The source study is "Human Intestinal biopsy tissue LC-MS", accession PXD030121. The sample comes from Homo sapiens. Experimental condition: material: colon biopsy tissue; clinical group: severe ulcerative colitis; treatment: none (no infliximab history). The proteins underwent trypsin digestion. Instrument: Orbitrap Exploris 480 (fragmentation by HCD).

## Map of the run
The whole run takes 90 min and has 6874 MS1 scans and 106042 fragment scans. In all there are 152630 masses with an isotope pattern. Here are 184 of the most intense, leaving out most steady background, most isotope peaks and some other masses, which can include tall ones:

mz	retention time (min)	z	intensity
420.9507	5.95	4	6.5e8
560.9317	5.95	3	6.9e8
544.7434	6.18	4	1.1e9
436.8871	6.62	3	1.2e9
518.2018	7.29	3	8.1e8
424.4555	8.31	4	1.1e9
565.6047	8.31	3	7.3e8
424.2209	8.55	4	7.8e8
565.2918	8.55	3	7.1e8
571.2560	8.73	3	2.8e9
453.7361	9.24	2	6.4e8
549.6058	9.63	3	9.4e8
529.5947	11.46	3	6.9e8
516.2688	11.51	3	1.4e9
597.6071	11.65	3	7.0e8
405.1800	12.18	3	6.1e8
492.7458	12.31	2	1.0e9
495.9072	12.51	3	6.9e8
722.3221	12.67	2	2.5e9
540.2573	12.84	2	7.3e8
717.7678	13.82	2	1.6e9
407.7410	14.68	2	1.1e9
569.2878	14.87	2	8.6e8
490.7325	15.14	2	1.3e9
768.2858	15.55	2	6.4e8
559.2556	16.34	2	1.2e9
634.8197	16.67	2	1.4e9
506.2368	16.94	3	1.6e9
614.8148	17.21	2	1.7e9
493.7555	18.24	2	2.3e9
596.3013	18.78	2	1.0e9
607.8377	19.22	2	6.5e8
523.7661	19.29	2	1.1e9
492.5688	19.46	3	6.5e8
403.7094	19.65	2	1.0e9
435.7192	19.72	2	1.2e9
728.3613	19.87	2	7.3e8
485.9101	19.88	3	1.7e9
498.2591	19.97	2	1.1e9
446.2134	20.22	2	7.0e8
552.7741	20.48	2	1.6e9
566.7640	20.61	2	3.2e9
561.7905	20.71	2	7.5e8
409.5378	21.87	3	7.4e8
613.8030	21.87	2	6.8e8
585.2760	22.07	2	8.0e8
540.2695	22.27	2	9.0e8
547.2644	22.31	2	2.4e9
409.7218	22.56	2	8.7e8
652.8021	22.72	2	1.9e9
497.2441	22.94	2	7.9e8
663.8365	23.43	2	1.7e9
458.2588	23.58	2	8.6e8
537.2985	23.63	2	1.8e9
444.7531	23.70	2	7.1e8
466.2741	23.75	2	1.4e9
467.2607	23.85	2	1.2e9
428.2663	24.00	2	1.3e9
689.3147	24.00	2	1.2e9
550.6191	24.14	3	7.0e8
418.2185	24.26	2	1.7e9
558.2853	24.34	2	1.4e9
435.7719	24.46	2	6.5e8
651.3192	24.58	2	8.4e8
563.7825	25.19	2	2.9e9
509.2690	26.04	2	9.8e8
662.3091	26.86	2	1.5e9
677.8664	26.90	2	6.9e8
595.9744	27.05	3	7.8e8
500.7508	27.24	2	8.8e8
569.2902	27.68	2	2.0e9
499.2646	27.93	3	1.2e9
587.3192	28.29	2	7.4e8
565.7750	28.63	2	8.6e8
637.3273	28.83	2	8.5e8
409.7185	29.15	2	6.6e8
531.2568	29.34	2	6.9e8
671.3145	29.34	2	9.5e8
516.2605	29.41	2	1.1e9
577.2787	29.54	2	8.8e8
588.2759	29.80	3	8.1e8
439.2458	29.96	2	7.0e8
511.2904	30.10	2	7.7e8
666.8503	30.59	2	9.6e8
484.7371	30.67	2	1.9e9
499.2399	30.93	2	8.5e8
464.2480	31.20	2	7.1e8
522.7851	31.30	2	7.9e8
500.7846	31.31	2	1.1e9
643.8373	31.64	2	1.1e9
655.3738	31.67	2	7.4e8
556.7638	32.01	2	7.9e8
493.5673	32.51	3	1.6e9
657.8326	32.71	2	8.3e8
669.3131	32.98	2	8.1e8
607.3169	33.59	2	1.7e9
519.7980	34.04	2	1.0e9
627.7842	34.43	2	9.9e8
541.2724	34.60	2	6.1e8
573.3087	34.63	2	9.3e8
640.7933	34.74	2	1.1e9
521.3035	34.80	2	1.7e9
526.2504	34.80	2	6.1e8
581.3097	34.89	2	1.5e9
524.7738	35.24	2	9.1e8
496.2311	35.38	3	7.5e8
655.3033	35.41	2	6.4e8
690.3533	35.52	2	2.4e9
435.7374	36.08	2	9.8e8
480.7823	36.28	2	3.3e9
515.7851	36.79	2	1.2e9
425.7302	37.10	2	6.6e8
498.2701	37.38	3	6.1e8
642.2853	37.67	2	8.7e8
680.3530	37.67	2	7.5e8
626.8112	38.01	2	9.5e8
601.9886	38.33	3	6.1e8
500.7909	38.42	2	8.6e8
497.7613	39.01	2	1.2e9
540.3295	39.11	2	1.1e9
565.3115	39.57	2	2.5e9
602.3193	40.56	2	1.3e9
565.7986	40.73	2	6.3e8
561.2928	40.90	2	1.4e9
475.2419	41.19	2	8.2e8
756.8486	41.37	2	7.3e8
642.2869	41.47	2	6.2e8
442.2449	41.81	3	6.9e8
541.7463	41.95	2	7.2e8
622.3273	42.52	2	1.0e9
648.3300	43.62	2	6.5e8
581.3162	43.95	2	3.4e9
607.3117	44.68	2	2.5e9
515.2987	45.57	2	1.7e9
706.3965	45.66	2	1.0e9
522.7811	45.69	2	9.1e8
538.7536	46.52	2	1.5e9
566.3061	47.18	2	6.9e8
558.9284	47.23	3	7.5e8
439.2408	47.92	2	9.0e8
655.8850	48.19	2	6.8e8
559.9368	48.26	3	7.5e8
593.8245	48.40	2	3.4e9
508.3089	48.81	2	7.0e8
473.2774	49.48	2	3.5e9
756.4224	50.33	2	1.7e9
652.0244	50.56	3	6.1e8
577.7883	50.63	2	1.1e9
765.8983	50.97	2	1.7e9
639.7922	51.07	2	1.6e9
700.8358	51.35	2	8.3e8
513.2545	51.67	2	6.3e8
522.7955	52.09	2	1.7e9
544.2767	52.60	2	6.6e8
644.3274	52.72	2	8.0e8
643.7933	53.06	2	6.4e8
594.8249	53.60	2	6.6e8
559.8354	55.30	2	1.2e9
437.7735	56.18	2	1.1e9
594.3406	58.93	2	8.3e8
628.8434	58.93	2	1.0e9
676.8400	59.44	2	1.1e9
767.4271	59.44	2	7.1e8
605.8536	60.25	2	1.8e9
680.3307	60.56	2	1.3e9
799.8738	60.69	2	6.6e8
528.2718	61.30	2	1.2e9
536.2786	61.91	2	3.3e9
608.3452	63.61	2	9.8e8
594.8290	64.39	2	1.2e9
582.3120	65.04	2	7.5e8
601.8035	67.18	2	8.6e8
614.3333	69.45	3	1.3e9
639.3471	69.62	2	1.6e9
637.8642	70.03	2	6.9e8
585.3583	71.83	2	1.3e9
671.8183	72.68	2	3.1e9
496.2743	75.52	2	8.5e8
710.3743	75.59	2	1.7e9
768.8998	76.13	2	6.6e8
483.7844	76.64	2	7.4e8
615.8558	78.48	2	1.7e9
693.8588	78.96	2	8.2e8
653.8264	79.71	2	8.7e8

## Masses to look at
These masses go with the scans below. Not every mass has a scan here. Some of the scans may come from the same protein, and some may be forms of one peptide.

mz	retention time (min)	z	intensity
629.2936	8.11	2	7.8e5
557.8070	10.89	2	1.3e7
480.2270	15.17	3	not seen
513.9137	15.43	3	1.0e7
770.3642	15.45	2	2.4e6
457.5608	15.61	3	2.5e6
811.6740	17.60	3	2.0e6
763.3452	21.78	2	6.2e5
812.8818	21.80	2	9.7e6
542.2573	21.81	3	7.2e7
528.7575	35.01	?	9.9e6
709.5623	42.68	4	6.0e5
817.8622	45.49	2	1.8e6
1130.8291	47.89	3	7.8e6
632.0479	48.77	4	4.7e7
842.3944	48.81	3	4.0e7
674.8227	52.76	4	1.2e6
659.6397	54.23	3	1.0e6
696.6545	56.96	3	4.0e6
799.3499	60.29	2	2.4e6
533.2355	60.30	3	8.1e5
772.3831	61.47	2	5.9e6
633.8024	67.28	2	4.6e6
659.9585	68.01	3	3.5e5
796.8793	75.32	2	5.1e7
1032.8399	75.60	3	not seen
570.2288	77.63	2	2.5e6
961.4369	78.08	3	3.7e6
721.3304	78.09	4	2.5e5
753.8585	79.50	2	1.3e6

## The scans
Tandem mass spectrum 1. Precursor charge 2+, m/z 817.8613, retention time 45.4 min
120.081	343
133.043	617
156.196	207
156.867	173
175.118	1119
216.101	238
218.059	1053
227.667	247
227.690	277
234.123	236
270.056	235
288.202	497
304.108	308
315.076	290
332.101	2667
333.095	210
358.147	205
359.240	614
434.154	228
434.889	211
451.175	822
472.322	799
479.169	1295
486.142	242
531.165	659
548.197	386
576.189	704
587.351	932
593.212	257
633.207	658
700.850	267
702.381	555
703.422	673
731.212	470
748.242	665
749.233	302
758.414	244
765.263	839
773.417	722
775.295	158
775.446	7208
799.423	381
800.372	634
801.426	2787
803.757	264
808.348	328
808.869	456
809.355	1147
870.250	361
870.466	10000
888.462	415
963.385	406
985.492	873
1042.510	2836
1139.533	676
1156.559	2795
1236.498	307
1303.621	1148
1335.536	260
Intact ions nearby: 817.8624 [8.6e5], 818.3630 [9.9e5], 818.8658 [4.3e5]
Match: C[Carbamidomethyl]GNFNGDPADDLALR
Confidence: 99%
Lower-ranked matches: none in contention
Fragment annotation: immonium F at 120.081; a_1 at 133.043; y_1 at 175.118; b_2 at 218.059; y_2 at 288.202; a_3 at 304.108; b_3-NH3 at 315.076; b_3 at 332.101; y_3 at 359.240; a_4 at 451.175; y_4 at 472.322; b_4 at 479.169; b_5-NH3 at 576.189; y_5 at 587.351; b_5 at 593.212; b_6-NH3 at 633.207; y_6 at 702.381; b_7-NH3 at 748.242; b_7 at 765.263; y_7 at 773.417; parent-NH3 2+ at 809.355; y_8 at 870.466; y_9 at 985.492; y_10 at 1042.510; y_11-NH3 at 1139.533; y_11 at 1156.559; y_12 at 1303.621

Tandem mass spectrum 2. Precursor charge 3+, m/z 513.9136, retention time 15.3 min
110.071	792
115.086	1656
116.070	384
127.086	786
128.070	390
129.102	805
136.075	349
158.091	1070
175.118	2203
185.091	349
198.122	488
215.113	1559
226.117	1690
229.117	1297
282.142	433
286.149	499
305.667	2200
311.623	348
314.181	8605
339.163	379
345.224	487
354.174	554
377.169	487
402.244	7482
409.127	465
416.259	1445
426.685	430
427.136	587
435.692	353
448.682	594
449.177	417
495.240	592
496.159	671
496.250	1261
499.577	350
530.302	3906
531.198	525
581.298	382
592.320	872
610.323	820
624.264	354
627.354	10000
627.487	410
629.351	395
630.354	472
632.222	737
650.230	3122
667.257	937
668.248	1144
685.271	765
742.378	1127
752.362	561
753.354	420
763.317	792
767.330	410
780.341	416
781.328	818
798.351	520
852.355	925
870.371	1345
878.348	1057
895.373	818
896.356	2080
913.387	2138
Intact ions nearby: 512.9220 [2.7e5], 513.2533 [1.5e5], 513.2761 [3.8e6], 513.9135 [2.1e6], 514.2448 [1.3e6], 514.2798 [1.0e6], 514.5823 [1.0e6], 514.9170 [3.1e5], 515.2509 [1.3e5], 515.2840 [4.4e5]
Match: EC[Carbamidomethyl]HSK[Carbamyl]LDPQGAVR
Confidence: 90%
Lower-ranked matches: none in contention
Fragment annotation: immonium H at 110.071; y_1-NH3 at 158.091; y_1 at 175.118; internal PQ-CO at 198.122; internal PQ at 226.117; internal LD at 229.117; y_6-NH3 2+ at 305.667; y_6 2+ at 314.181; y_3 at 345.224; internal PQGA at 354.174; y_4 at 402.244; b_3-H2O at 409.127; b_3 at 427.136; b_7-NH3 2+ at 448.682; b_4-H2O at 496.159; y_5 at 530.302; y_6-NH3 at 610.323; y_6 at 627.354; b_5-H2O at 667.257; b_5-NH3 at 668.248; b_5 at 685.271; y_7 at 742.378; b_6-H2O at 780.341; b_6-NH3 at 781.328; b_6 at 798.351; b_7-H2O at 895.373; b_7-NH3 at 896.356; b_7 at 913.387

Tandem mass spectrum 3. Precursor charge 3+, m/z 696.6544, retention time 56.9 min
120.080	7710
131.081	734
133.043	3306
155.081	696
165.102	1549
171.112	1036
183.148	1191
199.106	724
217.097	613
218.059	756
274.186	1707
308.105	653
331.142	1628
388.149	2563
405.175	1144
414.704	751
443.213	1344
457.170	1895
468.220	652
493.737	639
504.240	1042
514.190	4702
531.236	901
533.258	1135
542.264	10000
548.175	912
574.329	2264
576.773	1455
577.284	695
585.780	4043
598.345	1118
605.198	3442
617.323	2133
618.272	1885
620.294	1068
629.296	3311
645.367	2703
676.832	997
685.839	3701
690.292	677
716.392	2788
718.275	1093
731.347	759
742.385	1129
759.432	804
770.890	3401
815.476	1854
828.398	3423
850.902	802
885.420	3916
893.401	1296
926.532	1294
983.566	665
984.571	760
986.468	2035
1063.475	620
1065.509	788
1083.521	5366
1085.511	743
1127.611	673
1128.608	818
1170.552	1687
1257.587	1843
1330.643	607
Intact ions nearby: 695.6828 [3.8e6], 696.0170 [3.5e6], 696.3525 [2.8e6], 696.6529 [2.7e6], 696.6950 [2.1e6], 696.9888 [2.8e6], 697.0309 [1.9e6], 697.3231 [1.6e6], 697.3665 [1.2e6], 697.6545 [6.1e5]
Match: [Glu->pyro-Glu]-EEFC[Carbamidomethyl]GLLSSPTGPLSSC[Carbamidomethyl]HK
Confidence: 75%
Lower-ranked matches: none in contention
Fragment annotation: immonium F at 120.080; immonium C(cam) at 133.043; internal GP at 155.081; internal GL at 171.112; internal PT at 199.106; internal C[Carbamidomethyl]G at 218.059; internal FC[Carbamidomethyl] at 308.105; internal C[Carbamidomethyl]GL at 331.142; b_3 at 388.149; y_7 2+ at 414.704; y_8 2+ at 443.213; y_9 2+ at 493.737; y_4 at 531.236; y_10-H2O 2+ at 533.258; y_10 2+ at 542.264; b_4 at 548.175; y_11-H2O 2+ at 576.773; y_11 2+ at 585.780; b_5 at 605.198; y_12-H2O 2+ at 620.294; y_12 2+ at 629.296; y_13-H2O 2+ at 676.832; y_13 2+ at 685.839; y_6 at 731.347; y_14 2+ at 742.385; y_15 2+ at 770.890; y_7 at 828.398; y_16 2+ at 850.902; y_8 at 885.420; y_9 at 986.468; y_10-H2O at 1065.509; y_10 at 1083.521; y_11 at 1170.552; y_12 at 1257.587

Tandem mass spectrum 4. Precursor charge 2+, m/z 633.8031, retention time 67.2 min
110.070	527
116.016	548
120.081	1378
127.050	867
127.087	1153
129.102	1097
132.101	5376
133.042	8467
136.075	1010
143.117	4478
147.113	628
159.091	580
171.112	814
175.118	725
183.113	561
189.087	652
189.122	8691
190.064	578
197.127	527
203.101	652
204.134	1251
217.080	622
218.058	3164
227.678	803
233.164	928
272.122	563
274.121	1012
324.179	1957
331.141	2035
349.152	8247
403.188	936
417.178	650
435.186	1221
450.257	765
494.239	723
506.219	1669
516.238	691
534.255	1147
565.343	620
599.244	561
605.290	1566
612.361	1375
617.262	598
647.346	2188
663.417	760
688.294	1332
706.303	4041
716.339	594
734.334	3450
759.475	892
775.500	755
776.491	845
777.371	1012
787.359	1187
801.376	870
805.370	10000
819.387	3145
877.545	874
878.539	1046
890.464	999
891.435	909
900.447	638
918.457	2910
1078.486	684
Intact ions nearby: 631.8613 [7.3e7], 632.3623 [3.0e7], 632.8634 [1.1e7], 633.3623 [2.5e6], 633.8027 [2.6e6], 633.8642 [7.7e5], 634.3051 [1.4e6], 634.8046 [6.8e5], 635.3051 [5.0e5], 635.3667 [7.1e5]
Match: VPSSYAEALC[Carbamidomethyl]GL
Confidence: 99%
Lower-ranked matches: none in contention
Fragment annotation: y_1 at 132.101; immonium C(cam) at 133.042; immonium Y at 136.075; y_2-H2O at 171.112; y_2 at 189.122; internal C[Carbamidomethyl]G-CO at 190.064; b_2 at 197.127; internal C[Carbamidomethyl]G at 218.058; internal PSS at 272.122; internal LC[Carbamidomethyl] at 274.121; y_3-H2O at 331.141; y_3 at 349.152; internal PSSY at 435.186; internal PSSYA at 506.219; b_5-H2O at 516.238; b_5 at 534.255; b_6 at 605.290; b_7 at 734.334; a_8 at 777.371; b_8-H2O at 787.359; b_8 at 805.370; a_9 at 890.464; b_9-H2O at 900.447; b_9 at 918.457; b_10 at 1078.486

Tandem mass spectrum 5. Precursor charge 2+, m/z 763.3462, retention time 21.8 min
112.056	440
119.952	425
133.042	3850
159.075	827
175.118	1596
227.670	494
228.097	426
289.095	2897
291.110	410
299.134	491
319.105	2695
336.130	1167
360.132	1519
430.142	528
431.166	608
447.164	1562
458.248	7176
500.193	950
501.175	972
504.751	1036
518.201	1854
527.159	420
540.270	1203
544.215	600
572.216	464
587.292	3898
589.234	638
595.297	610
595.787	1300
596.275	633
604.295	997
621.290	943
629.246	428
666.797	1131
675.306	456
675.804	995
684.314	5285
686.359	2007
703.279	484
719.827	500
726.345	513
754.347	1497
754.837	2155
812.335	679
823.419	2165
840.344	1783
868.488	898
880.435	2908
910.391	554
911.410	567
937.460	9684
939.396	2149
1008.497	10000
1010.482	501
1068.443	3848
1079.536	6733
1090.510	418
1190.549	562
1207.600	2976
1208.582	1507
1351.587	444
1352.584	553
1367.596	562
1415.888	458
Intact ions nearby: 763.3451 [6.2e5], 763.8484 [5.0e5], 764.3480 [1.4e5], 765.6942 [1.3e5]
Match: SAC[Carbamidomethyl]QAAGGHVEPWR
Confidence: 99%
Lower-ranked matches: none in contention
Fragment annotation: immonium C(cam) at 133.042; b_2 at 159.075; y_1 at 175.118; internal C[Carbamidomethyl]Q at 289.095; a_3 at 291.110; b_3 at 319.105; internal AC[Carbamidomethyl]Q at 360.132; b_4-NH3 at 430.142; internal AC[Carbamidomethyl]QA at 431.166; b_4 at 447.164; y_3 at 458.248; b_5-H2O at 500.193; b_5-NH3 at 501.175; y_9 2+ at 504.751; b_5 at 518.201; y_10 2+ at 540.270; b_6-NH3 at 572.216; y_4 at 587.292; b_6 at 589.234; y_11-H2O 2+ at 595.297; y_11-NH3 2+ at 595.787; y_11 2+ at 604.295; y_12-H2O 2+ at 675.306; y_12-NH3 2+ at 675.804; y_12 2+ at 684.314; y_5 at 686.359; b_8 at 703.279; y_13 2+ at 719.827; parent-H2O 2+ at 754.347; parent-NH3 2+ at 754.837; y_6 at 823.419; b_9 at 840.344; y_7 at 880.435; a_10 at 911.410; y_8 at 937.460; b_10 at 939.396; y_9 at 1008.497; b_11 at 1068.443; y_10 at 1079.536; y_11-NH3 at 1190.549; y_11 at 1207.600; b_13 at 1351.587; b_13 iso1 at 1352.584

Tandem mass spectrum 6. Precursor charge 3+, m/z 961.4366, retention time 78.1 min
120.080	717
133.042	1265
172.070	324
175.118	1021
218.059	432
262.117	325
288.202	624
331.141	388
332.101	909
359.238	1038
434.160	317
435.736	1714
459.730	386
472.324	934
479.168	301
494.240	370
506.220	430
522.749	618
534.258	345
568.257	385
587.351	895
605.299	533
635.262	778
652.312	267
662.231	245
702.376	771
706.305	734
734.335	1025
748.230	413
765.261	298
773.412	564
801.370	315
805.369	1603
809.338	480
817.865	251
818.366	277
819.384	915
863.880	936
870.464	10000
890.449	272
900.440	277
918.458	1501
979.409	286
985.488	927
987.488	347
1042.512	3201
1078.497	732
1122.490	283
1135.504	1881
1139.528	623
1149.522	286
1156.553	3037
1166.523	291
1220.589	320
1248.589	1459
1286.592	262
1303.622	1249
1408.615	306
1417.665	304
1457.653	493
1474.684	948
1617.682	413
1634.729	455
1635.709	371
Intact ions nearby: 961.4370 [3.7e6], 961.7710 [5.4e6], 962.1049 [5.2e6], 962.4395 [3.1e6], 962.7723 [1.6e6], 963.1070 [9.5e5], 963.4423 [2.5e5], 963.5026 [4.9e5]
Against scan 1, the neutral mass is about 1247.58 Da heavier. Recurring here: scan 1's y_5, y_6, y_7, y_8, y_9, y_10, y_11 and y_12.
Match: VPSSYAEALC[Carbamidomethyl]GLC[Carbamidomethyl]GNFNGDPADDLALR
Confidence: 99%
Lower-ranked matches: none in contention
Fragment annotation: immonium F at 120.080; immonium C(cam) at 133.042; internal GN at 172.070; y_1 at 175.118; internal C[Carbamidomethyl]G at 218.059; internal NF at 262.117; y_2 at 288.202; internal LC[Carbamidomethyl]G at 331.141; internal C[Carbamidomethyl]GN at 332.101; y_3 at 359.238; y_8 2+ at 435.736; y_4 at 472.324; internal C[Carbamidomethyl]GNF at 479.168; internal PSSYA at 506.220; b_5 at 534.258; y_5 at 587.351; internal PSSYAE at 635.262; y_12 2+ at 652.312; y_6 at 702.376; b_7 at 734.335; y_7 at 773.412; b_8 at 805.369; y_15 2+ at 817.865; y_15 2+ iso1 at 818.366; y_8 at 870.464; b_9-H2O at 900.440; b_9 at 918.458; y_9 at 985.488; y_10 at 1042.512; b_11 at 1135.504; y_11 at 1156.553; y_22-NH3 2+ at 1166.523; a_12 at 1220.589; b_12 at 1248.589; y_12-NH3 at 1286.592; y_12 at 1303.622; b_13 at 1408.615; y_13 at 1417.665; y_14-NH3 at 1457.653; y_14 at 1474.684; y_15-NH3 at 1617.682; y_15 at 1634.729

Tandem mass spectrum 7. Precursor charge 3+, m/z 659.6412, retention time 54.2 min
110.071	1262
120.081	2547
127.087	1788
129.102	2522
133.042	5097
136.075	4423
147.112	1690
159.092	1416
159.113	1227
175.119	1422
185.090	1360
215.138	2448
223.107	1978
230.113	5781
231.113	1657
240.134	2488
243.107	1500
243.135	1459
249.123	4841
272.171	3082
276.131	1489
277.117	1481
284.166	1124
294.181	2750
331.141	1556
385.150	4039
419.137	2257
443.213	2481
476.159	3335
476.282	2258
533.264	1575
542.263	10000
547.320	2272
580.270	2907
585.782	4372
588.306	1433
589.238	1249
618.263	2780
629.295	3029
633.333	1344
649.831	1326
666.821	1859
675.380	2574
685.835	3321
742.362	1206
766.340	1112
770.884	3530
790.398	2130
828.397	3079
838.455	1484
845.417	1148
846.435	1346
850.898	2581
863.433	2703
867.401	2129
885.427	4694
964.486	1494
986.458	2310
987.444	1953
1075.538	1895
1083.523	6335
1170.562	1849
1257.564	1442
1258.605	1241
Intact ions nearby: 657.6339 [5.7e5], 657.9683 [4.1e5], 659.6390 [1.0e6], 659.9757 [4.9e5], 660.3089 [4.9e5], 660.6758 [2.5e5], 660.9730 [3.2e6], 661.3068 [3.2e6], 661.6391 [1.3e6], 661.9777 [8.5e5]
Match: EFC[Carbamidomethyl]GLLSSPTGPLSSC[Carbamidomethyl]HK
Confidence: 99%
Lower-ranked matches: none in contention
Fragment annotation: immonium H at 110.071; immonium F at 120.081; y_1-H2O at 129.102; immonium C(cam) at 133.042; y_1 at 147.112; internal SP at 185.090; a_2 at 249.123; b_2 at 277.117; y_2 at 284.166; internal C[Carbamidomethyl]GL at 331.141; b_3-H2O at 419.137; y_8 2+ at 443.213; b_4-H2O at 476.159; y_10-H2O 2+ at 533.264; y_10 2+ at 542.263; y_11 2+ at 585.782; b_5-H2O at 589.238; y_5 at 618.263; y_12 2+ at 629.295; y_13 2+ at 685.835; y_15 2+ at 770.884; y_7 at 828.397; y_16 2+ at 850.898; y_8-H2O at 867.401; y_8 at 885.427; y_9 at 986.458; y_10 at 1083.523; y_11 at 1170.562; y_12 at 1257.564

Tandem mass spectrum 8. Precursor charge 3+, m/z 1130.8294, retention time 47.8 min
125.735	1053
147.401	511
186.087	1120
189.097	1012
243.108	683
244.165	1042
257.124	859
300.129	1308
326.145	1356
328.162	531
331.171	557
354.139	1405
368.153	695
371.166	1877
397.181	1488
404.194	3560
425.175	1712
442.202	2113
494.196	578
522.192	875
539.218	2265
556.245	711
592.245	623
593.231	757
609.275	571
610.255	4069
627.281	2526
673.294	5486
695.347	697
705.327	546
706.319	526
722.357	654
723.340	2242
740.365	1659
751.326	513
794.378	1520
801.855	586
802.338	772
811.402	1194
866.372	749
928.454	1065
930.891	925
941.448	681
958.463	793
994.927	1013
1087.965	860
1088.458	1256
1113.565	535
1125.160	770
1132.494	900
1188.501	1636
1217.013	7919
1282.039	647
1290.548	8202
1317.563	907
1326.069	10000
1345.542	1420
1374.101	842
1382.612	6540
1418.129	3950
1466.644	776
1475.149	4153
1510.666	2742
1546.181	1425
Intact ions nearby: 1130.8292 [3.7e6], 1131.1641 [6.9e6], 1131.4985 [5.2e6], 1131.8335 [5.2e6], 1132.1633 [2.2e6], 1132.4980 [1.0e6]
Match: GGGQAANALAFGNSWQEETRPGC[Carbamidomethyl]GATEPGDC[Carbamidomethyl]PK
Confidence: 98%
Lower-ranked matches: none in contention
Fragment annotation: internal GQ at 186.087; internal GGQ at 243.108; y_2 at 244.165; internal GQA at 257.124; b_4 at 300.129; internal GQAA at 328.162; b_5-NH3 at 354.139; b_5 at 371.166; y_3 at 404.194; b_6-NH3 at 425.175; b_6 at 442.202; b_7-NH3 at 539.218; b_7 at 556.245; b_8-H2O at 609.275; b_8-NH3 at 610.255; b_8 at 627.281; y_6 at 673.294; b_9-H2O at 722.357; b_9-NH3 at 723.340; b_9 at 740.365; y_14 2+ at 751.326; b_10-NH3 at 794.378; y_15 2+ at 801.855; y_7 at 802.338; b_10 at 811.402; y_16 2+ at 866.372; y_17 2+ at 930.891; b_11-NH3 at 941.448; b_11 at 958.463; y_18 2+ at 994.927; y_19 2+ at 1087.965; y_19 2+ iso1 at 1088.458; parent-NH3 3+ at 1125.160; y_21 2+ at 1188.501; y_22 2+ at 1217.013; y_23-NH3 2+ at 1282.039; y_23 2+ at 1290.548; y_24-NH3 2+ at 1317.563; y_24 2+ at 1326.069; y_13 at 1345.542; y_25-NH3 2+ at 1374.101; y_25 2+ at 1382.612; y_26 2+ at 1418.129; y_27-NH3 2+ at 1466.644; y_27 2+ at 1475.149; y_28 2+ at 1510.666; y_29 2+ at 1546.181

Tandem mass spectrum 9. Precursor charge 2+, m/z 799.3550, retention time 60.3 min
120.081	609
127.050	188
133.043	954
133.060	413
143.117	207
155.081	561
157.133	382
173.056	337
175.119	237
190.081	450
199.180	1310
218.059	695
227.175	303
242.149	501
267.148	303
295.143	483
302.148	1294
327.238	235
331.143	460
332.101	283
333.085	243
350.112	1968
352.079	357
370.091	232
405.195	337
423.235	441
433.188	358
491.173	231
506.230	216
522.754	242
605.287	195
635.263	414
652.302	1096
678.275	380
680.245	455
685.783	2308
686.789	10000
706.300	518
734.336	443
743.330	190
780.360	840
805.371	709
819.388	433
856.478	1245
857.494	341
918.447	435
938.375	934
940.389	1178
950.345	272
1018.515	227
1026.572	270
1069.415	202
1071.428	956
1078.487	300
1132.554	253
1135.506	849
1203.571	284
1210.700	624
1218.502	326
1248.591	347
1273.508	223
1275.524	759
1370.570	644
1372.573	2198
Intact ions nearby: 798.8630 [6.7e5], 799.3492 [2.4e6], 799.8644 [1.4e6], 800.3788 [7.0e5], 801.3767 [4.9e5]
Relative to scan 4, the neutral mass is about 331.10 Da heavier. Shared peaks include scan 4's b_6, b_7, b_8, b_9 and b_10. Shifted by that mass: scan 4's y_3 to 680.245 (y_6 here).
Match: VPSSYAEALC[Carbamidomethyl]GLC[Carbamidomethyl]GN
Confidence: 90%
Lower-ranked matches: none in contention
Fragment annotation: immonium C(cam) at 133.043; y_1 at 133.060; y_2-NH3 at 173.056; y_2 at 190.081; y_3-H2O at 332.101; y_3-NH3 at 333.085; y_3 at 350.112; b_6 at 605.287; y_6 at 680.245; b_7 at 734.336; b_8 at 805.371; b_9 at 918.447; b_10 at 1078.487; b_11 at 1135.506; b_12 at 1248.591

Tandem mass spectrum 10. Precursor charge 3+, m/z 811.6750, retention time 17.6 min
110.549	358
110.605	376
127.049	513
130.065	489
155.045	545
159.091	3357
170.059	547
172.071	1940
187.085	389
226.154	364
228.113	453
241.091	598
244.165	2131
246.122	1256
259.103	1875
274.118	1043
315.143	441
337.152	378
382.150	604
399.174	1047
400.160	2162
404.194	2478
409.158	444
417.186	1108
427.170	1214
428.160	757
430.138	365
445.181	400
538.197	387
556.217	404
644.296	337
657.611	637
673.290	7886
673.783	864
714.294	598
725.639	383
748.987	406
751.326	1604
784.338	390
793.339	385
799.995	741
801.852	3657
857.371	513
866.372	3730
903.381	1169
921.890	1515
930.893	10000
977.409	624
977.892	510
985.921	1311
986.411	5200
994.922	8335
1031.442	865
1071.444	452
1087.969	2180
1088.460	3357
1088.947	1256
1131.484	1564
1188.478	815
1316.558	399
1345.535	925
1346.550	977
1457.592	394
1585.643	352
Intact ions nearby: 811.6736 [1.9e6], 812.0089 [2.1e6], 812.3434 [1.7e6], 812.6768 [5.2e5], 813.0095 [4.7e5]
Compared with scan 8, this peptide measures about 957.46 Da lighter. The peaks in common include that scan's y_6, y_13, y_14 2+, y_15 2+, y_16 2+, y_17 2+, y_18 2+ and y_19 2+.
Match: GNSWQEETRPGC[Carbamidomethyl]GATEPGDC[Carbamidomethyl]PK
Confidence: 99%
Lower-ranked matches: none in contention
Fragment annotation: b_2-NH3 at 155.045; immonium W at 159.091; b_2 at 172.071; y_2-H2O at 226.154; b_3-H2O at 241.091; y_2 at 244.165; internal SW-CO at 246.122; b_3 at 259.103; internal SW at 274.118; internal WQ at 315.143; y_6 2+ at 337.152; y_3 at 404.194; a_4 at 417.186; b_4-H2O at 427.170; b_4-NH3 at 428.160; internal PGDC[Carbamidomethyl] at 430.138; b_4 at 445.181; b_5-NH3 at 556.217; y_6 at 673.290; y_19 3+ at 725.639; y_14 2+ at 751.326; y_15-NH3 2+ at 793.339; y_15 2+ at 801.852; y_16-H2O 2+ at 857.371; y_16 2+ at 866.372; y_8 at 903.381; y_17-H2O 2+ at 921.890; y_17 2+ at 930.893; y_18-H2O 2+ at 985.921; y_18-NH3 2+ at 986.411; y_18 2+ at 994.922; y_10 at 1031.442; b_9-NH3 at 1071.444; y_19 2+ at 1087.969; b_9 at 1088.460; y_20 2+ at 1131.484; y_13 at 1345.535

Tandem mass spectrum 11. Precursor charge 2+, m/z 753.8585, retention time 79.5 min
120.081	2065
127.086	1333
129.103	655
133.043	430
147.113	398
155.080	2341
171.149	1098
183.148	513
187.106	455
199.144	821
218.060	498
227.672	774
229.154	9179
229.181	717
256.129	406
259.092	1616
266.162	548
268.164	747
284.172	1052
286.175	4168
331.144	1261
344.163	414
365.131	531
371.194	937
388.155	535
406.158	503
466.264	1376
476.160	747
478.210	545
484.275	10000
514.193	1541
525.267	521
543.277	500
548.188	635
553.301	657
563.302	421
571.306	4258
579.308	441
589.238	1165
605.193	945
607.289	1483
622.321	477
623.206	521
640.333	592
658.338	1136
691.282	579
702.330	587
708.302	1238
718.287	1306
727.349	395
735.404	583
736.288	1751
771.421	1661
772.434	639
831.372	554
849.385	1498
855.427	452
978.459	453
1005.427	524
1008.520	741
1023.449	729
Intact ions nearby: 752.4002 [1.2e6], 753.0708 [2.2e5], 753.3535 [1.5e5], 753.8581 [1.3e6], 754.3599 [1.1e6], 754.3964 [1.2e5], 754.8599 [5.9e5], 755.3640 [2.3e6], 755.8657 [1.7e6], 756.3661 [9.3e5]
Match: EEFC[Carbamidomethyl]GLLSSPTGPL
Confidence: 99%
Lower-ranked matches: none in contention
Fragment annotation: immonium F at 120.081; internal GP-CO at 127.086; immonium C(cam) at 133.043; internal GP at 155.080; internal C[Carbamidomethyl]G at 218.060; y_2 at 229.154; internal PTG at 256.129; b_2 at 259.092; y_3-H2O at 268.164; y_3 at 286.175; internal C[Carbamidomethyl]GL at 331.144; b_3-H2O at 388.155; b_3 at 406.158; y_5-H2O at 466.264; internal FC[Carbamidomethyl]GL at 478.210; y_5 at 484.275; b_4-H2O at 548.188; y_6-H2O at 553.301; y_6 at 571.306; b_5-H2O at 605.193; b_5 at 623.206; y_7-H2O at 640.333; y_7 at 658.338; a_6 at 708.302; b_6-H2O at 718.287; b_6 at 736.288; y_8 at 771.421; b_7-H2O at 831.372; b_7 at 849.385; b_9-H2O at 1005.427; b_9 at 1023.449

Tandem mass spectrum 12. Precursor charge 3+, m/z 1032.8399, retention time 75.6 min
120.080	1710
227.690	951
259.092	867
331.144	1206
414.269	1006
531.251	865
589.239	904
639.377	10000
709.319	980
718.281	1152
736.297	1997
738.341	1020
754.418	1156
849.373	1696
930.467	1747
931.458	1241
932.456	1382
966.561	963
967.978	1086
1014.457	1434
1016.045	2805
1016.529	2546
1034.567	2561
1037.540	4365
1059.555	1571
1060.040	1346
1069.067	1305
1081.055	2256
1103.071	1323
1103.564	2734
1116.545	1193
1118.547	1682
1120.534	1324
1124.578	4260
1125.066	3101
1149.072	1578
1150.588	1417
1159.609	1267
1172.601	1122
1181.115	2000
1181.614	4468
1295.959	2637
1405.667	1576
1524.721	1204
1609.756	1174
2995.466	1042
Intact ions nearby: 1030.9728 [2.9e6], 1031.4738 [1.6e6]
Match: EEFC[Carbamidomethyl]GLLSSPTGPLSSC[Carbamidomethyl]HK[Carbamyl]LVDPQGPLK
Confidence: 25%
Lower-ranked matches: none in contention
Fragment annotation: immonium F at 120.080; b_2 at 259.092; internal C[Carbamidomethyl]GL at 331.144; y_4 at 414.269; y_6 at 639.377; b_6-H2O at 718.281; b_6 at 736.297; b_7 at 849.373; y_9 at 966.561; y_19 2+ at 1037.540; y_20 2+ at 1081.055; y_21 2+ at 1124.578; y_22-NH3 2+ at 1172.601; y_22 2+ at 1181.115; y_22 2+ iso1 at 1181.614

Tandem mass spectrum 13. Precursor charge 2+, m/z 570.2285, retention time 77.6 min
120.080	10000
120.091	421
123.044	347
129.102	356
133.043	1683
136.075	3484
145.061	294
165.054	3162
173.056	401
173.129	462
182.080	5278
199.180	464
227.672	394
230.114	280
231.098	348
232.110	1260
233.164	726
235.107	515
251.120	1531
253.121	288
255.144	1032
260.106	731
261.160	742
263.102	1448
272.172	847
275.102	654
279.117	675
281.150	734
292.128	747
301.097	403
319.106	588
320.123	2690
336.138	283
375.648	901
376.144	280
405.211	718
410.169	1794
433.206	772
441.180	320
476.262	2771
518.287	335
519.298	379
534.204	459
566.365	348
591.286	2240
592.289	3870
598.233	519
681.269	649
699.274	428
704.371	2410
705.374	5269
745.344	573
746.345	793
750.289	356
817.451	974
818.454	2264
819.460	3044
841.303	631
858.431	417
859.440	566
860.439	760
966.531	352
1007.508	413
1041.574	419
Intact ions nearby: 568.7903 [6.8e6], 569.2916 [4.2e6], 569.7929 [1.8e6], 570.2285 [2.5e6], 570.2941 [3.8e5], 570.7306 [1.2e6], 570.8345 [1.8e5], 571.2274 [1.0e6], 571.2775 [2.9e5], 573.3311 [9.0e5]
Match: FDFMGTC[Carbamidomethyl]VY
Confidence: 99%
Lower-ranked matches: none in contention
Fragment annotation: immonium F at 120.080; immonium C(cam) at 133.043; immonium Y at 136.075; y_1 at 182.080; a_2 at 235.107; b_2 at 263.102; y_2 at 281.150; internal GTC[Carbamidomethyl]-H2O at 301.097; internal GTC[Carbamidomethyl] at 319.106; internal FMG at 336.138; b_3 at 410.169; y_3 at 441.180; b_5 at 598.233; b_6-H2O at 681.269; b_6 at 699.274; b_7-H2O at 841.303

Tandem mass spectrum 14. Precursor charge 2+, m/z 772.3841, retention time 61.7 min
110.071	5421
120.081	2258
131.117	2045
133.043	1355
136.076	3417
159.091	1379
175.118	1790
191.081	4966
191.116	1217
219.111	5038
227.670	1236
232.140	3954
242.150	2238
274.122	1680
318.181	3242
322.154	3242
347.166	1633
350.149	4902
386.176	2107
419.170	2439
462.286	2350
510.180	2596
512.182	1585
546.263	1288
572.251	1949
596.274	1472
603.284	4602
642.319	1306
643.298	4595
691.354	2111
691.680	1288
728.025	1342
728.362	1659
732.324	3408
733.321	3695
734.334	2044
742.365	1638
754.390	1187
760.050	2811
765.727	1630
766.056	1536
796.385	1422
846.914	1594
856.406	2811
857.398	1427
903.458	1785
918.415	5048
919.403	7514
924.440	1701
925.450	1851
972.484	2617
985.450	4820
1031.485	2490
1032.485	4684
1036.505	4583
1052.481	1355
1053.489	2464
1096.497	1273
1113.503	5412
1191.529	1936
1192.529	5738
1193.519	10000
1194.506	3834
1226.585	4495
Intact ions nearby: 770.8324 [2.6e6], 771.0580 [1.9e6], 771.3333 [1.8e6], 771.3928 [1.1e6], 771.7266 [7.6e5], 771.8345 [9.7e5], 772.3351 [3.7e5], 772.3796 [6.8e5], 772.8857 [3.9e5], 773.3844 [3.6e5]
Match: FAVLQENVAWGN[Ammonia-loss]GR
Confidence: 70%
Lower-ranked matches: none in contention
Fragment annotation: immonium F at 120.081; immonium W at 159.091; y_1 at 175.118; a_2 at 191.116; b_2 at 219.111; y_2 at 232.140; b_3 at 318.181; y_4 at 386.176; y_5 at 572.251; y_6 at 643.298; y_7 at 742.365; y_8 at 856.406; y_9 at 985.450; y_10 at 1113.503; y_11 at 1226.585

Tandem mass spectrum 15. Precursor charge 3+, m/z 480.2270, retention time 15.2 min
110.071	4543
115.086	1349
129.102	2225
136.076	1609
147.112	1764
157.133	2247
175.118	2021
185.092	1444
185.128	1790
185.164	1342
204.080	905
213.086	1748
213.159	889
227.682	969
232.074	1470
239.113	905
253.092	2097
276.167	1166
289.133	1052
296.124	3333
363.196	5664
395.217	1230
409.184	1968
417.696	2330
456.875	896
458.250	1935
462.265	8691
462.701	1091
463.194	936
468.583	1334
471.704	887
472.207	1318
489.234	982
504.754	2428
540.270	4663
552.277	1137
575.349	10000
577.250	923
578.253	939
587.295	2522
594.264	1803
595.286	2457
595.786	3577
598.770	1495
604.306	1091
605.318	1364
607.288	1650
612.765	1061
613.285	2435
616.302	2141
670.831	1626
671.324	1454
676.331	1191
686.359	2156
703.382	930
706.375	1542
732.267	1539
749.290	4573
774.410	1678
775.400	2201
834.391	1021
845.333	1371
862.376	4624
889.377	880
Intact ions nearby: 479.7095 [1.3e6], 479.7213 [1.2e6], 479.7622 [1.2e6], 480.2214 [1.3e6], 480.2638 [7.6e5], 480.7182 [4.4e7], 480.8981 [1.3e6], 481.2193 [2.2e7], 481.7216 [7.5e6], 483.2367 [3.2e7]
Relative to scan 5, the neutral mass is about 87.02 Da lighter. Recurring here: that scan's y_1, y_3, y_4, y_5, y_9 2+, y_10 2+ and y_11 2+.
Match: AC[Carbamidomethyl]QAAGGHVEPWR
Confidence: 99%
Lower-ranked matches: none in contention
Fragment annotation: immonium H at 110.071; y_1 at 175.118; a_2 at 204.080; b_2 at 232.074; y_3 at 458.250; y_9 2+ at 504.754; y_10 2+ at 540.270; y_4 at 587.295; y_11-H2O 2+ at 595.286; y_11-NH3 2+ at 595.786; y_11 2+ at 604.306; y_5 at 686.359

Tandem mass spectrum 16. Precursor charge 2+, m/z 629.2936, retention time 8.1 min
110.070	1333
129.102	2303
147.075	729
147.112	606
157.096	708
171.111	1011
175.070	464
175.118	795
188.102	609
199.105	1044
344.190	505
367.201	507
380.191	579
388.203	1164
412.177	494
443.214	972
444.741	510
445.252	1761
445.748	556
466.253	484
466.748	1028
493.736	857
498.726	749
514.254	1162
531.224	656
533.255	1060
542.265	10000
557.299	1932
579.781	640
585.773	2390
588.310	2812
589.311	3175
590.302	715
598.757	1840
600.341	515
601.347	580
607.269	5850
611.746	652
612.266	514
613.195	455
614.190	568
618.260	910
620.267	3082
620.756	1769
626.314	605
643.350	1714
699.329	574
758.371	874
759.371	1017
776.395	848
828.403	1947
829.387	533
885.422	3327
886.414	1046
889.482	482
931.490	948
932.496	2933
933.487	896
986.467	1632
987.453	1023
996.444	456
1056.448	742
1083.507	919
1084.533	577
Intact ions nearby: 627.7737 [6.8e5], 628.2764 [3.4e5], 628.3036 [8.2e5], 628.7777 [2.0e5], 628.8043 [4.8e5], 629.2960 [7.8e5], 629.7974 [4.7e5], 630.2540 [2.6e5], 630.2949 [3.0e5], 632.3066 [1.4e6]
Against scan 7, the neutral mass is about 719.33 Da lighter. Recurring here: that scan's y_5, y_7, y_8, y_8 2+, y_9, y_10, y_10 2+ and y_11 2+.
Match: SSPTGPLSSC[Carbamidomethyl]HK
Confidence: 99%
Lower-ranked matches: none in contention
Fragment annotation: immonium H at 110.070; y_1-H2O at 129.102; a_2 at 147.075; y_1 at 147.112; b_2 at 175.070; b_5-H2O at 412.177; y_8 2+ at 443.214; y_9 2+ at 493.736; y_4 at 531.224; y_10-H2O 2+ at 533.255; y_10 2+ at 542.265; y_11 2+ at 585.773; y_5 at 618.260; y_7 at 828.403; y_8 at 885.422; y_9 at 986.467; y_10 at 1083.507

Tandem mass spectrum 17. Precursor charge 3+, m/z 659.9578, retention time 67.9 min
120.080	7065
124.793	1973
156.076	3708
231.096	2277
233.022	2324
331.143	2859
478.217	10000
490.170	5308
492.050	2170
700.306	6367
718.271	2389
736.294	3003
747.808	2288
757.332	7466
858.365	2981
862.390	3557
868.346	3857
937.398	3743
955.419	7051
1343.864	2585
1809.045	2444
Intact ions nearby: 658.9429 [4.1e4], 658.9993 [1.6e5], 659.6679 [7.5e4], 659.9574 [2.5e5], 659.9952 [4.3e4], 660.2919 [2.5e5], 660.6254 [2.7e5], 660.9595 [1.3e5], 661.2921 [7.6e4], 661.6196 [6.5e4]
Against scan 11, this peptide measures about 471.15 Da heavier. The peaks in common include scan 11's b_6. Moved by the same mass: that scan's y_2 to 700.306 (y_6 here), y_3 to 757.332 (y_7 here), y_5 to 955.419 (y_9 here).
Match: EEFC[Carbamidomethyl]GLLSSPTGPLSSC[Carbamidomethyl]H
Confidence: 90%
Lower-ranked matches: none in contention
Fragment annotation: immonium F at 120.080; y_1 at 156.076; a_2 at 231.096; internal C[Carbamidomethyl]GL at 331.143; y_9 2+ at 478.217; y_4 at 490.170; y_6 at 700.306; b_6 at 736.294; y_7 at 757.332; y_9 at 955.419

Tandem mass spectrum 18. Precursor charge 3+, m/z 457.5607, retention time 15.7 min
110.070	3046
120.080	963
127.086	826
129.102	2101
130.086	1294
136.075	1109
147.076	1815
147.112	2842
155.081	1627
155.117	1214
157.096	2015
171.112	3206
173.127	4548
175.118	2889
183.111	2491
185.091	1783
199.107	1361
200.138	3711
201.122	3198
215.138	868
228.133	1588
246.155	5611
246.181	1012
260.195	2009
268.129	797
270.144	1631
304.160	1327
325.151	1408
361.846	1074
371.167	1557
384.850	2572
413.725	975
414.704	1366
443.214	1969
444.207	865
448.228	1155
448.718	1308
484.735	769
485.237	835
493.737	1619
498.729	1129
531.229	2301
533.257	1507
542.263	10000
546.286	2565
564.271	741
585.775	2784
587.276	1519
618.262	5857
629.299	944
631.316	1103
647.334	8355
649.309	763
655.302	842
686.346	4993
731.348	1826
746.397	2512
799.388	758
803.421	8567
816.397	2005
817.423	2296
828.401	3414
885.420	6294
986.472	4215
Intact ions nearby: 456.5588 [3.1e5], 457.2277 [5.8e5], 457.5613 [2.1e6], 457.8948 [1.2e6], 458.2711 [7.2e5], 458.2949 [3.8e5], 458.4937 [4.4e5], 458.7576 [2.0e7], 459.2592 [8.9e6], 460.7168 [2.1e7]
Compared with scan 16, the neutral mass is about 113.09 Da heavier. Recurring here: scan 16's y_5, y_7, y_8, y_8 2+, y_9, y_9 2+, y_10 2+ and y_11 2+.
Match: LSSPTGPLSSC[Carbamidomethyl]HK
Confidence: 99%
Lower-ranked matches: none in contention
Fragment annotation: immonium H at 110.070; internal GP-CO at 127.086; y_1-H2O at 129.102; y_1-NH3 at 130.086; y_1 at 147.112; internal GP at 155.081; internal SP-CO at 157.096; internal PT-CO at 171.112; a_2 at 173.127; b_2-H2O at 183.111; internal SP at 185.091; internal PT at 199.107; b_2 at 201.122; b_3-H2O at 270.144; y_10 3+ at 361.846; y_7 2+ at 414.704; y_8 2+ at 443.214; y_9-H2O 2+ at 484.735; y_9-H2O 2+ iso1 at 485.237; y_9 2+ at 493.737; y_4 at 531.229; y_10-H2O 2+ at 533.257; y_10 2+ at 542.263; y_11 2+ at 585.775; y_5 at 618.262; y_12 2+ at 629.299; y_6 at 731.348; y_7 at 828.401; y_8 at 885.420; y_9 at 986.472

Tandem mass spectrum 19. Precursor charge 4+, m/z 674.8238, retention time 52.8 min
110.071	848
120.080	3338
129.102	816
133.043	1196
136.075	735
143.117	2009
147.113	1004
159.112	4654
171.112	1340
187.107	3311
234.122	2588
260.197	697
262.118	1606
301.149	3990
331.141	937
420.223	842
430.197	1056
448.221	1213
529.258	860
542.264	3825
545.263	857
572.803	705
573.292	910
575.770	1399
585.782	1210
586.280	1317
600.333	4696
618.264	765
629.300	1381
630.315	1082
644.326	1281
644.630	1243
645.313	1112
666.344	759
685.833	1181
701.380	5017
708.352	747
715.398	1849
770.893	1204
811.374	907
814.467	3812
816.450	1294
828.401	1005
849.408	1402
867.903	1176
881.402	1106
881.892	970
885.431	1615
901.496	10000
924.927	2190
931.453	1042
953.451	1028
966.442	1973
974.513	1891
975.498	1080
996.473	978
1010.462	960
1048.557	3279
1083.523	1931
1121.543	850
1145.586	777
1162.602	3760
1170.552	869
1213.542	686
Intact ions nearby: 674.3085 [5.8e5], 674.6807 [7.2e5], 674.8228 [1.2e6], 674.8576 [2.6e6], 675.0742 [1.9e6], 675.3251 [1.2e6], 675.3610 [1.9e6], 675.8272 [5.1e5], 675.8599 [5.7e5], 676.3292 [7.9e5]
Relative to scan 7, this peptide measures about 719.36 Da heavier. Recurring here: that scan's y_8, y_10, y_10 2+, y_11, y_11 2+, y_12 2+, y_13 2+ and y_15 2+. Moved by the same mass: that scan's b_2 to 996.473 (b_7 here).
Match: KYQK[Carbamyl]EEFC[Carbamidomethyl]GLLSSPTGPLSSC[Carbamidomethyl]HK
Confidence: 55%
Lower-ranked matches: K[Carbamyl]YQKEEFC[Carbamidomethyl]GLLSSPTGPLSSC[Carbamidomethyl]HK - 30%
Fragment annotation (top candidate): immonium H at 110.071; immonium F at 120.080; y_1-H2O at 129.102; immonium C(cam) at 133.043; immonium Y at 136.075; y_1 at 147.113; internal C[Carbamidomethyl]GL at 331.141; b_3 at 420.223; y_10 2+ at 542.264; y_11 2+ at 585.782; y_11 2+ iso1 at 586.280; y_5 at 618.264; y_12 2+ at 629.300; y_13 2+ at 685.833; y_15 2+ at 770.893; y_7-NH3 at 811.374; y_7 at 828.401; b_6 at 849.408; y_8 at 885.431; b_7 at 996.473; y_10 at 1083.523; y_11 at 1170.552; b_9 at 1213.542

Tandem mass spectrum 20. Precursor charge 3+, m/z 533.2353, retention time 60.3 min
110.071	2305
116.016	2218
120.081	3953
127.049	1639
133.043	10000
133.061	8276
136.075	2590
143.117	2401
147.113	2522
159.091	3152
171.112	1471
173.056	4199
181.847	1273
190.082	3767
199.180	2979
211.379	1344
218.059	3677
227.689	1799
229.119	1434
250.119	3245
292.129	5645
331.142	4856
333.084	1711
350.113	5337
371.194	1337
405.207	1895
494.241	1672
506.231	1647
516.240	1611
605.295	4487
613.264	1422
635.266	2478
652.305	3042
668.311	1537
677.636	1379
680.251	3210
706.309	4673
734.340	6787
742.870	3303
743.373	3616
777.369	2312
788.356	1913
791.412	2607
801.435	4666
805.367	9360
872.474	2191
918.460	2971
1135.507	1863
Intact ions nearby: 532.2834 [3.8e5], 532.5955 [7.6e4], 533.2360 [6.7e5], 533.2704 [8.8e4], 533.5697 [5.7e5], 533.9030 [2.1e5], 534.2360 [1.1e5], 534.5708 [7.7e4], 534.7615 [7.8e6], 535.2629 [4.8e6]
The same neutral mass as scan 9, in a different charge state and at about the same time. Shared peaks include scan 9's b_7, b_8, b_9, b_11, y_1, y_2, y_3 and y_6.
Match: VPSSYAEALC[Carbamidomethyl]GLC[Carbamidomethyl]GN
Confidence: 99%
Lower-ranked matches: none in contention
Fragment annotation: immonium C(cam) at 133.043; y_1 at 133.061; immonium Y at 136.075; y_2-NH3 at 173.056; y_2 at 190.082; internal LC[Carbamidomethyl]G at 331.142; y_3-NH3 at 333.084; y_3 at 350.113; b_4 at 371.194; b_5-H2O at 516.240; b_6 at 605.295; internal PSSYAE at 635.266; y_6 at 680.251; b_7 at 734.340; b_8 at 805.367; b_9 at 918.460; b_11 at 1135.507

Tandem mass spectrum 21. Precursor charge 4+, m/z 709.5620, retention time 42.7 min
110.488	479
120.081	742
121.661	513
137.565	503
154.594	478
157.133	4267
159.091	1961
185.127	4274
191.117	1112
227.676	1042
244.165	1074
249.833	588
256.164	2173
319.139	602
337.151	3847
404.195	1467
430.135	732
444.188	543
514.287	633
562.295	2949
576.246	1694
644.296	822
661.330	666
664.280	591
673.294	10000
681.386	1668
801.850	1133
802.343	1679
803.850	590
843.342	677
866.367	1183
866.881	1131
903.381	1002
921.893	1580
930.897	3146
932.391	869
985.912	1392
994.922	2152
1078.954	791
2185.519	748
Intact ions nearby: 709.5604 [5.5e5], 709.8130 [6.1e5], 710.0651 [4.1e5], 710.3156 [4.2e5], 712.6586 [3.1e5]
Against scan 10, the neutral mass is about 402.22 Da heavier. Shared peaks include scan 10's y_3, y_6, y_6 2+, y_8, y_15 2+, y_16 2+, y_17 2+ and y_18 2+. Moved by the same mass: scan 10's b_3 to 661.330 (b_7 here).
Match: ALAFGNSWQEETRPGC[Carbamidomethyl]GATEPGDC[Carbamidomethyl]PK
Confidence: 99%
Lower-ranked matches: none in contention
Fragment annotation: immonium F at 120.081; a_2 at 157.133; immonium W at 159.091; b_2 at 185.127; y_2 at 244.165; b_3 at 256.164; internal FGN at 319.139; y_6 2+ at 337.151; y_3 at 404.195; internal PGDC[Carbamidomethyl] at 430.135; internal WQE at 444.188; y_5 at 576.246; b_7-NH3 at 644.296; b_7 at 661.330; y_13-H2O 2+ at 664.280; y_6 at 673.294; y_15 2+ at 801.850; y_7 at 802.343; y_16 2+ at 866.367; y_8 at 903.381; y_17-H2O 2+ at 921.893; y_17 2+ at 930.897; y_18-H2O 2+ at 985.912; y_18 2+ at 994.922; y_19-H2O 2+ at 1078.954

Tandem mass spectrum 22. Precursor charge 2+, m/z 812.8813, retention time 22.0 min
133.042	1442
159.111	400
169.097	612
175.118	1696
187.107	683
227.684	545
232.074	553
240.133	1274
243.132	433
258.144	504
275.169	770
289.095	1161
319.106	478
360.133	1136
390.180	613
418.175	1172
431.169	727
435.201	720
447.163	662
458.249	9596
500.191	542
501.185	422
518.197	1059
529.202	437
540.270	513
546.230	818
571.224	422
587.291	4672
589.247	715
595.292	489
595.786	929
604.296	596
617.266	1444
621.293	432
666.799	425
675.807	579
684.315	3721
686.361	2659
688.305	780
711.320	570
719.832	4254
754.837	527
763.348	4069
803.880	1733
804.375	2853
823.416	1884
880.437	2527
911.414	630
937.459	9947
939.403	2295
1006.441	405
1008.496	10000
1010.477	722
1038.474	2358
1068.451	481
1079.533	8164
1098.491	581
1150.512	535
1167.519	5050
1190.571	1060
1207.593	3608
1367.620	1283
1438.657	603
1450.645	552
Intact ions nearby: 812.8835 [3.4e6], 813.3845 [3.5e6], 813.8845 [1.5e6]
Compared with scan 5, the neutral mass is about 99.07 Da heavier. The two peak together, so the shorter may have broken off the longer in the ion source. Recurring here: scan 5's y_8, y_9, y_10, y_10 2+, y_11, y_11 2+, y_12 2+ and y_13 2+. Moved by the same mass: scan 5's b_2 to 258.144 (b_3 here), b_3 to 418.175 (b_4 here), b_4 to 546.230 (b_5 here), b_5 to 617.266 (b_6 here), b_6 to 688.305 (b_7 here).
Match: VSAC[Carbamidomethyl]QAAGGHVEPWR
Confidence: 99%
Lower-ranked matches: none in contention
Fragment annotation: immonium C(cam) at 133.042; a_2 at 159.111; b_2-H2O at 169.097; y_1 at 175.118; b_2 at 187.107; internal AC[Carbamidomethyl] at 232.074; b_3-H2O at 240.133; b_3 at 258.144; internal C[Carbamidomethyl]Q at 289.095; internal SAC[Carbamidomethyl] at 319.106; internal AC[Carbamidomethyl]Q at 360.133; a_4 at 390.180; b_4 at 418.175; internal AC[Carbamidomethyl]QA at 431.169; internal SAC[Carbamidomethyl]Q at 447.163; y_3 at 458.249; b_5-NH3 at 529.202; y_10 2+ at 540.270; b_5 at 546.230; y_4 at 587.291; y_11-H2O 2+ at 595.292; y_11-NH3 2+ at 595.786; y_11 2+ at 604.296; b_6 at 617.266; y_12-NH3 2+ at 675.807; y_12 2+ at 684.315; y_5 at 686.361; b_7 at 688.305; y_13-NH3 2+ at 711.320; y_13 2+ at 719.832; y_14-NH3 2+ at 754.837; y_14 2+ at 763.348; parent-H2O 2+ at 803.880; parent-NH3 2+ at 804.375; y_6 at 823.416; y_7 at 880.437; a_10 at 911.414; y_8 at 937.459; b_10 at 939.403; y_9 at 1008.496; a_11 at 1010.477; b_11 at 1038.474; y_10 at 1079.533; b_12 at 1167.519; y_11-NH3 at 1190.571; y_11 at 1207.593; y_12 at 1367.620; y_13 at 1438.657; b_14 at 1450.645

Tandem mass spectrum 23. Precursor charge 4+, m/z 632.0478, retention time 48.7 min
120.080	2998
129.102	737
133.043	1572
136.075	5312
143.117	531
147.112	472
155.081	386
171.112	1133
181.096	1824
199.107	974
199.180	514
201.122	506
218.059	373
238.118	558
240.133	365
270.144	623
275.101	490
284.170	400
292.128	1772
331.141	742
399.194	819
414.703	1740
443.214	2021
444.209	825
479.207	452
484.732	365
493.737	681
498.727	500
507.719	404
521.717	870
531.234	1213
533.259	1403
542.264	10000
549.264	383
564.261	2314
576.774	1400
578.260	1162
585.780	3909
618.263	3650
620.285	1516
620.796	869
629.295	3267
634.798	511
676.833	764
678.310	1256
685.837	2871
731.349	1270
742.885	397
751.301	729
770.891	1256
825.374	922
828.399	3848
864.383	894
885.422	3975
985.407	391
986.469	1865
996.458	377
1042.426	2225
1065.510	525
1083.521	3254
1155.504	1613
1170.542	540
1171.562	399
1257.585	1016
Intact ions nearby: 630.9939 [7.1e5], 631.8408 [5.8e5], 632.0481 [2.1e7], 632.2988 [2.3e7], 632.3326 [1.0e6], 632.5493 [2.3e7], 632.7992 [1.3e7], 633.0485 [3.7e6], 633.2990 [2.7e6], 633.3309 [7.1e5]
Against scan 7, the neutral mass is about 548.26 Da heavier. The peaks in common include that scan's y_10, y_10 2+, y_11, y_11 2+, y_12, y_12 2+, y_13 2+ and y_15 2+. Moved by the same mass: that scan's b_2 to 825.374 (b_6 here).
Match: YQKEEFC[Carbamidomethyl]GLLSSPTGPLSSC[Carbamidomethyl]HK
Confidence: 99%
Lower-ranked matches: none in contention
Fragment annotation: immonium F at 120.080; y_1-H2O at 129.102; immonium C(cam) at 133.043; immonium Y at 136.075; internal GL-CO at 143.117; y_1 at 147.112; internal GP at 155.081; internal GL at 171.112; internal PT-H2O at 181.096; internal PT at 199.107; internal LS at 201.122; internal C[Carbamidomethyl]G at 218.059; b_2-NH3 at 275.101; y_2 at 284.170; b_2 at 292.128; b_5-NH3 2+ at 331.141; y_7 2+ at 414.703; y_8 2+ at 443.214; y_9-H2O 2+ at 484.732; y_9 2+ at 493.737; b_8 2+ at 521.717; y_4 at 531.234; y_10-H2O 2+ at 533.259; y_10 2+ at 542.264; b_4 at 549.264; y_11-H2O 2+ at 576.774; b_9 2+ at 578.260; y_11 2+ at 585.780; y_5 at 618.263; y_12-H2O 2+ at 620.285; y_12 2+ at 629.295; b_10 2+ at 634.798; y_13-H2O 2+ at 676.833; b_5 at 678.310; y_13 2+ at 685.837; y_6 at 731.349; y_15 2+ at 770.891; b_6 at 825.374; y_7 at 828.399; y_8 at 885.422; b_7 at 985.407; y_9 at 986.469; b_8 at 1042.426; y_10-H2O at 1065.510; y_10 at 1083.521; b_9 at 1155.504; y_11 at 1170.542; y_12 at 1257.585

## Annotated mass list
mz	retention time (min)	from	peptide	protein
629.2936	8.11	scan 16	SSPTGPLSSC[Carbamidomethyl]HK	FCGBP
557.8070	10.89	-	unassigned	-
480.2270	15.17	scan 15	AC[Carbamidomethyl]QAAGGHVEPWR	FCGBP
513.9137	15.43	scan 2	EC[Carbamidomethyl]HSK[Carbamyl]LDPQGAVR	FCGBP
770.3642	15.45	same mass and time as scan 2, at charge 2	EC[Carbamidomethyl]HSK[Carbamyl]LDPQGAVR	FCGBP
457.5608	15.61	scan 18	LSSPTGPLSSC[Carbamidomethyl]HK	FCGBP
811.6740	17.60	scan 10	GNSWQEETRPGC[Carbamidomethyl]GATEPGDC[Carbamidomethyl]PK	FCGBP
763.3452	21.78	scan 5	SAC[Carbamidomethyl]QAAGGHVEPWR	FCGBP
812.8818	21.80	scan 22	VSAC[Carbamidomethyl]QAAGGHVEPWR	FCGBP
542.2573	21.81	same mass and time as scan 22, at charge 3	VSAC[Carbamidomethyl]QAAGGHVEPWR	FCGBP
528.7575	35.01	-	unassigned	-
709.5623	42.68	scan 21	ALAFGNSWQEETRPGC[Carbamidomethyl]GATEPGDC[Carbamidomethyl]PK	FCGBP
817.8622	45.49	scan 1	C[Carbamidomethyl]GNFNGDPADDLALR	FCGBP
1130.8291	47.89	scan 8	GGGQAANALAFGNSWQEETRPGC[Carbamidomethyl]GATEPGDC[Carbamidomethyl]PK	FCGBP
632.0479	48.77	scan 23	YQKEEFC[Carbamidomethyl]GLLSSPTGPLSSC[Carbamidomethyl]HK	FCGBP
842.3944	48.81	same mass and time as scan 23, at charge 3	YQKEEFC[Carbamidomethyl]GLLSSPTGPLSSC[Carbamidomethyl]HK	FCGBP
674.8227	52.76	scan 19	KYQK[Carbamyl]EEFC[Carbamidomethyl]GLLSSPTGPLSSC[Carbamidomethyl]HK (site uncertain)	FCGBP
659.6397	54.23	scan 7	EFC[Carbamidomethyl]GLLSSPTGPLSSC[Carbamidomethyl]HK	FCGBP
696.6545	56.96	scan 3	[Glu->pyro-Glu]-EEFC[Carbamidomethyl]GLLSSPTGPLSSC[Carbamidomethyl]HK (uncertain)	FCGBP, if the peptide is right
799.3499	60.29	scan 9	VPSSYAEALC[Carbamidomethyl]GLC[Carbamidomethyl]GN	FCGBP
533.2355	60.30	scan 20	VPSSYAEALC[Carbamidomethyl]GLC[Carbamidomethyl]GN	FCGBP
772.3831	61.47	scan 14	FAVLQENVAWGN[Ammonia-loss]GR (uncertain)	FCGBP, if the peptide is right
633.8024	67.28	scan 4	VPSSYAEALC[Carbamidomethyl]GL	FCGBP
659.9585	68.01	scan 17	EEFC[Carbamidomethyl]GLLSSPTGPLSSC[Carbamidomethyl]H	FCGBP
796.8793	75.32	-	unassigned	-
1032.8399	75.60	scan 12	EEFC[Carbamidomethyl]GLLSSPTGPLSSC[Carbamidomethyl]HK[Carbamyl]LVDPQGPLK (only a guess)	FCGBP, if the peptide is right
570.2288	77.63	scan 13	FDFMGTC[Carbamidomethyl]VY	FCGBP
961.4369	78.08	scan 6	VPSSYAEALC[Carbamidomethyl]GLC[Carbamidomethyl]GNFNGDPADDLALR	FCGBP
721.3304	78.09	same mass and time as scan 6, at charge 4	VPSSYAEALC[Carbamidomethyl]GLC[Carbamidomethyl]GNFNGDPADDLALR	FCGBP
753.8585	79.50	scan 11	EEFC[Carbamidomethyl]GLLSSPTGPL	FCGBP

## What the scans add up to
- Scans 1, 2, 4, 5, 6, 7, 8, 9, 10, 11, 13, 15, 16, 17, 18, 19, 20, 21, 22 and 23: 19 peptides of IgGFc-binding protein (FCGBP, Q9Y6R7). These scans cover residues 991-1050, 1077-1089, 1268-1276, 1454-1476 and 1509-1523 of its 5405 residues. Scans 3, 12 and 14 may belong here too.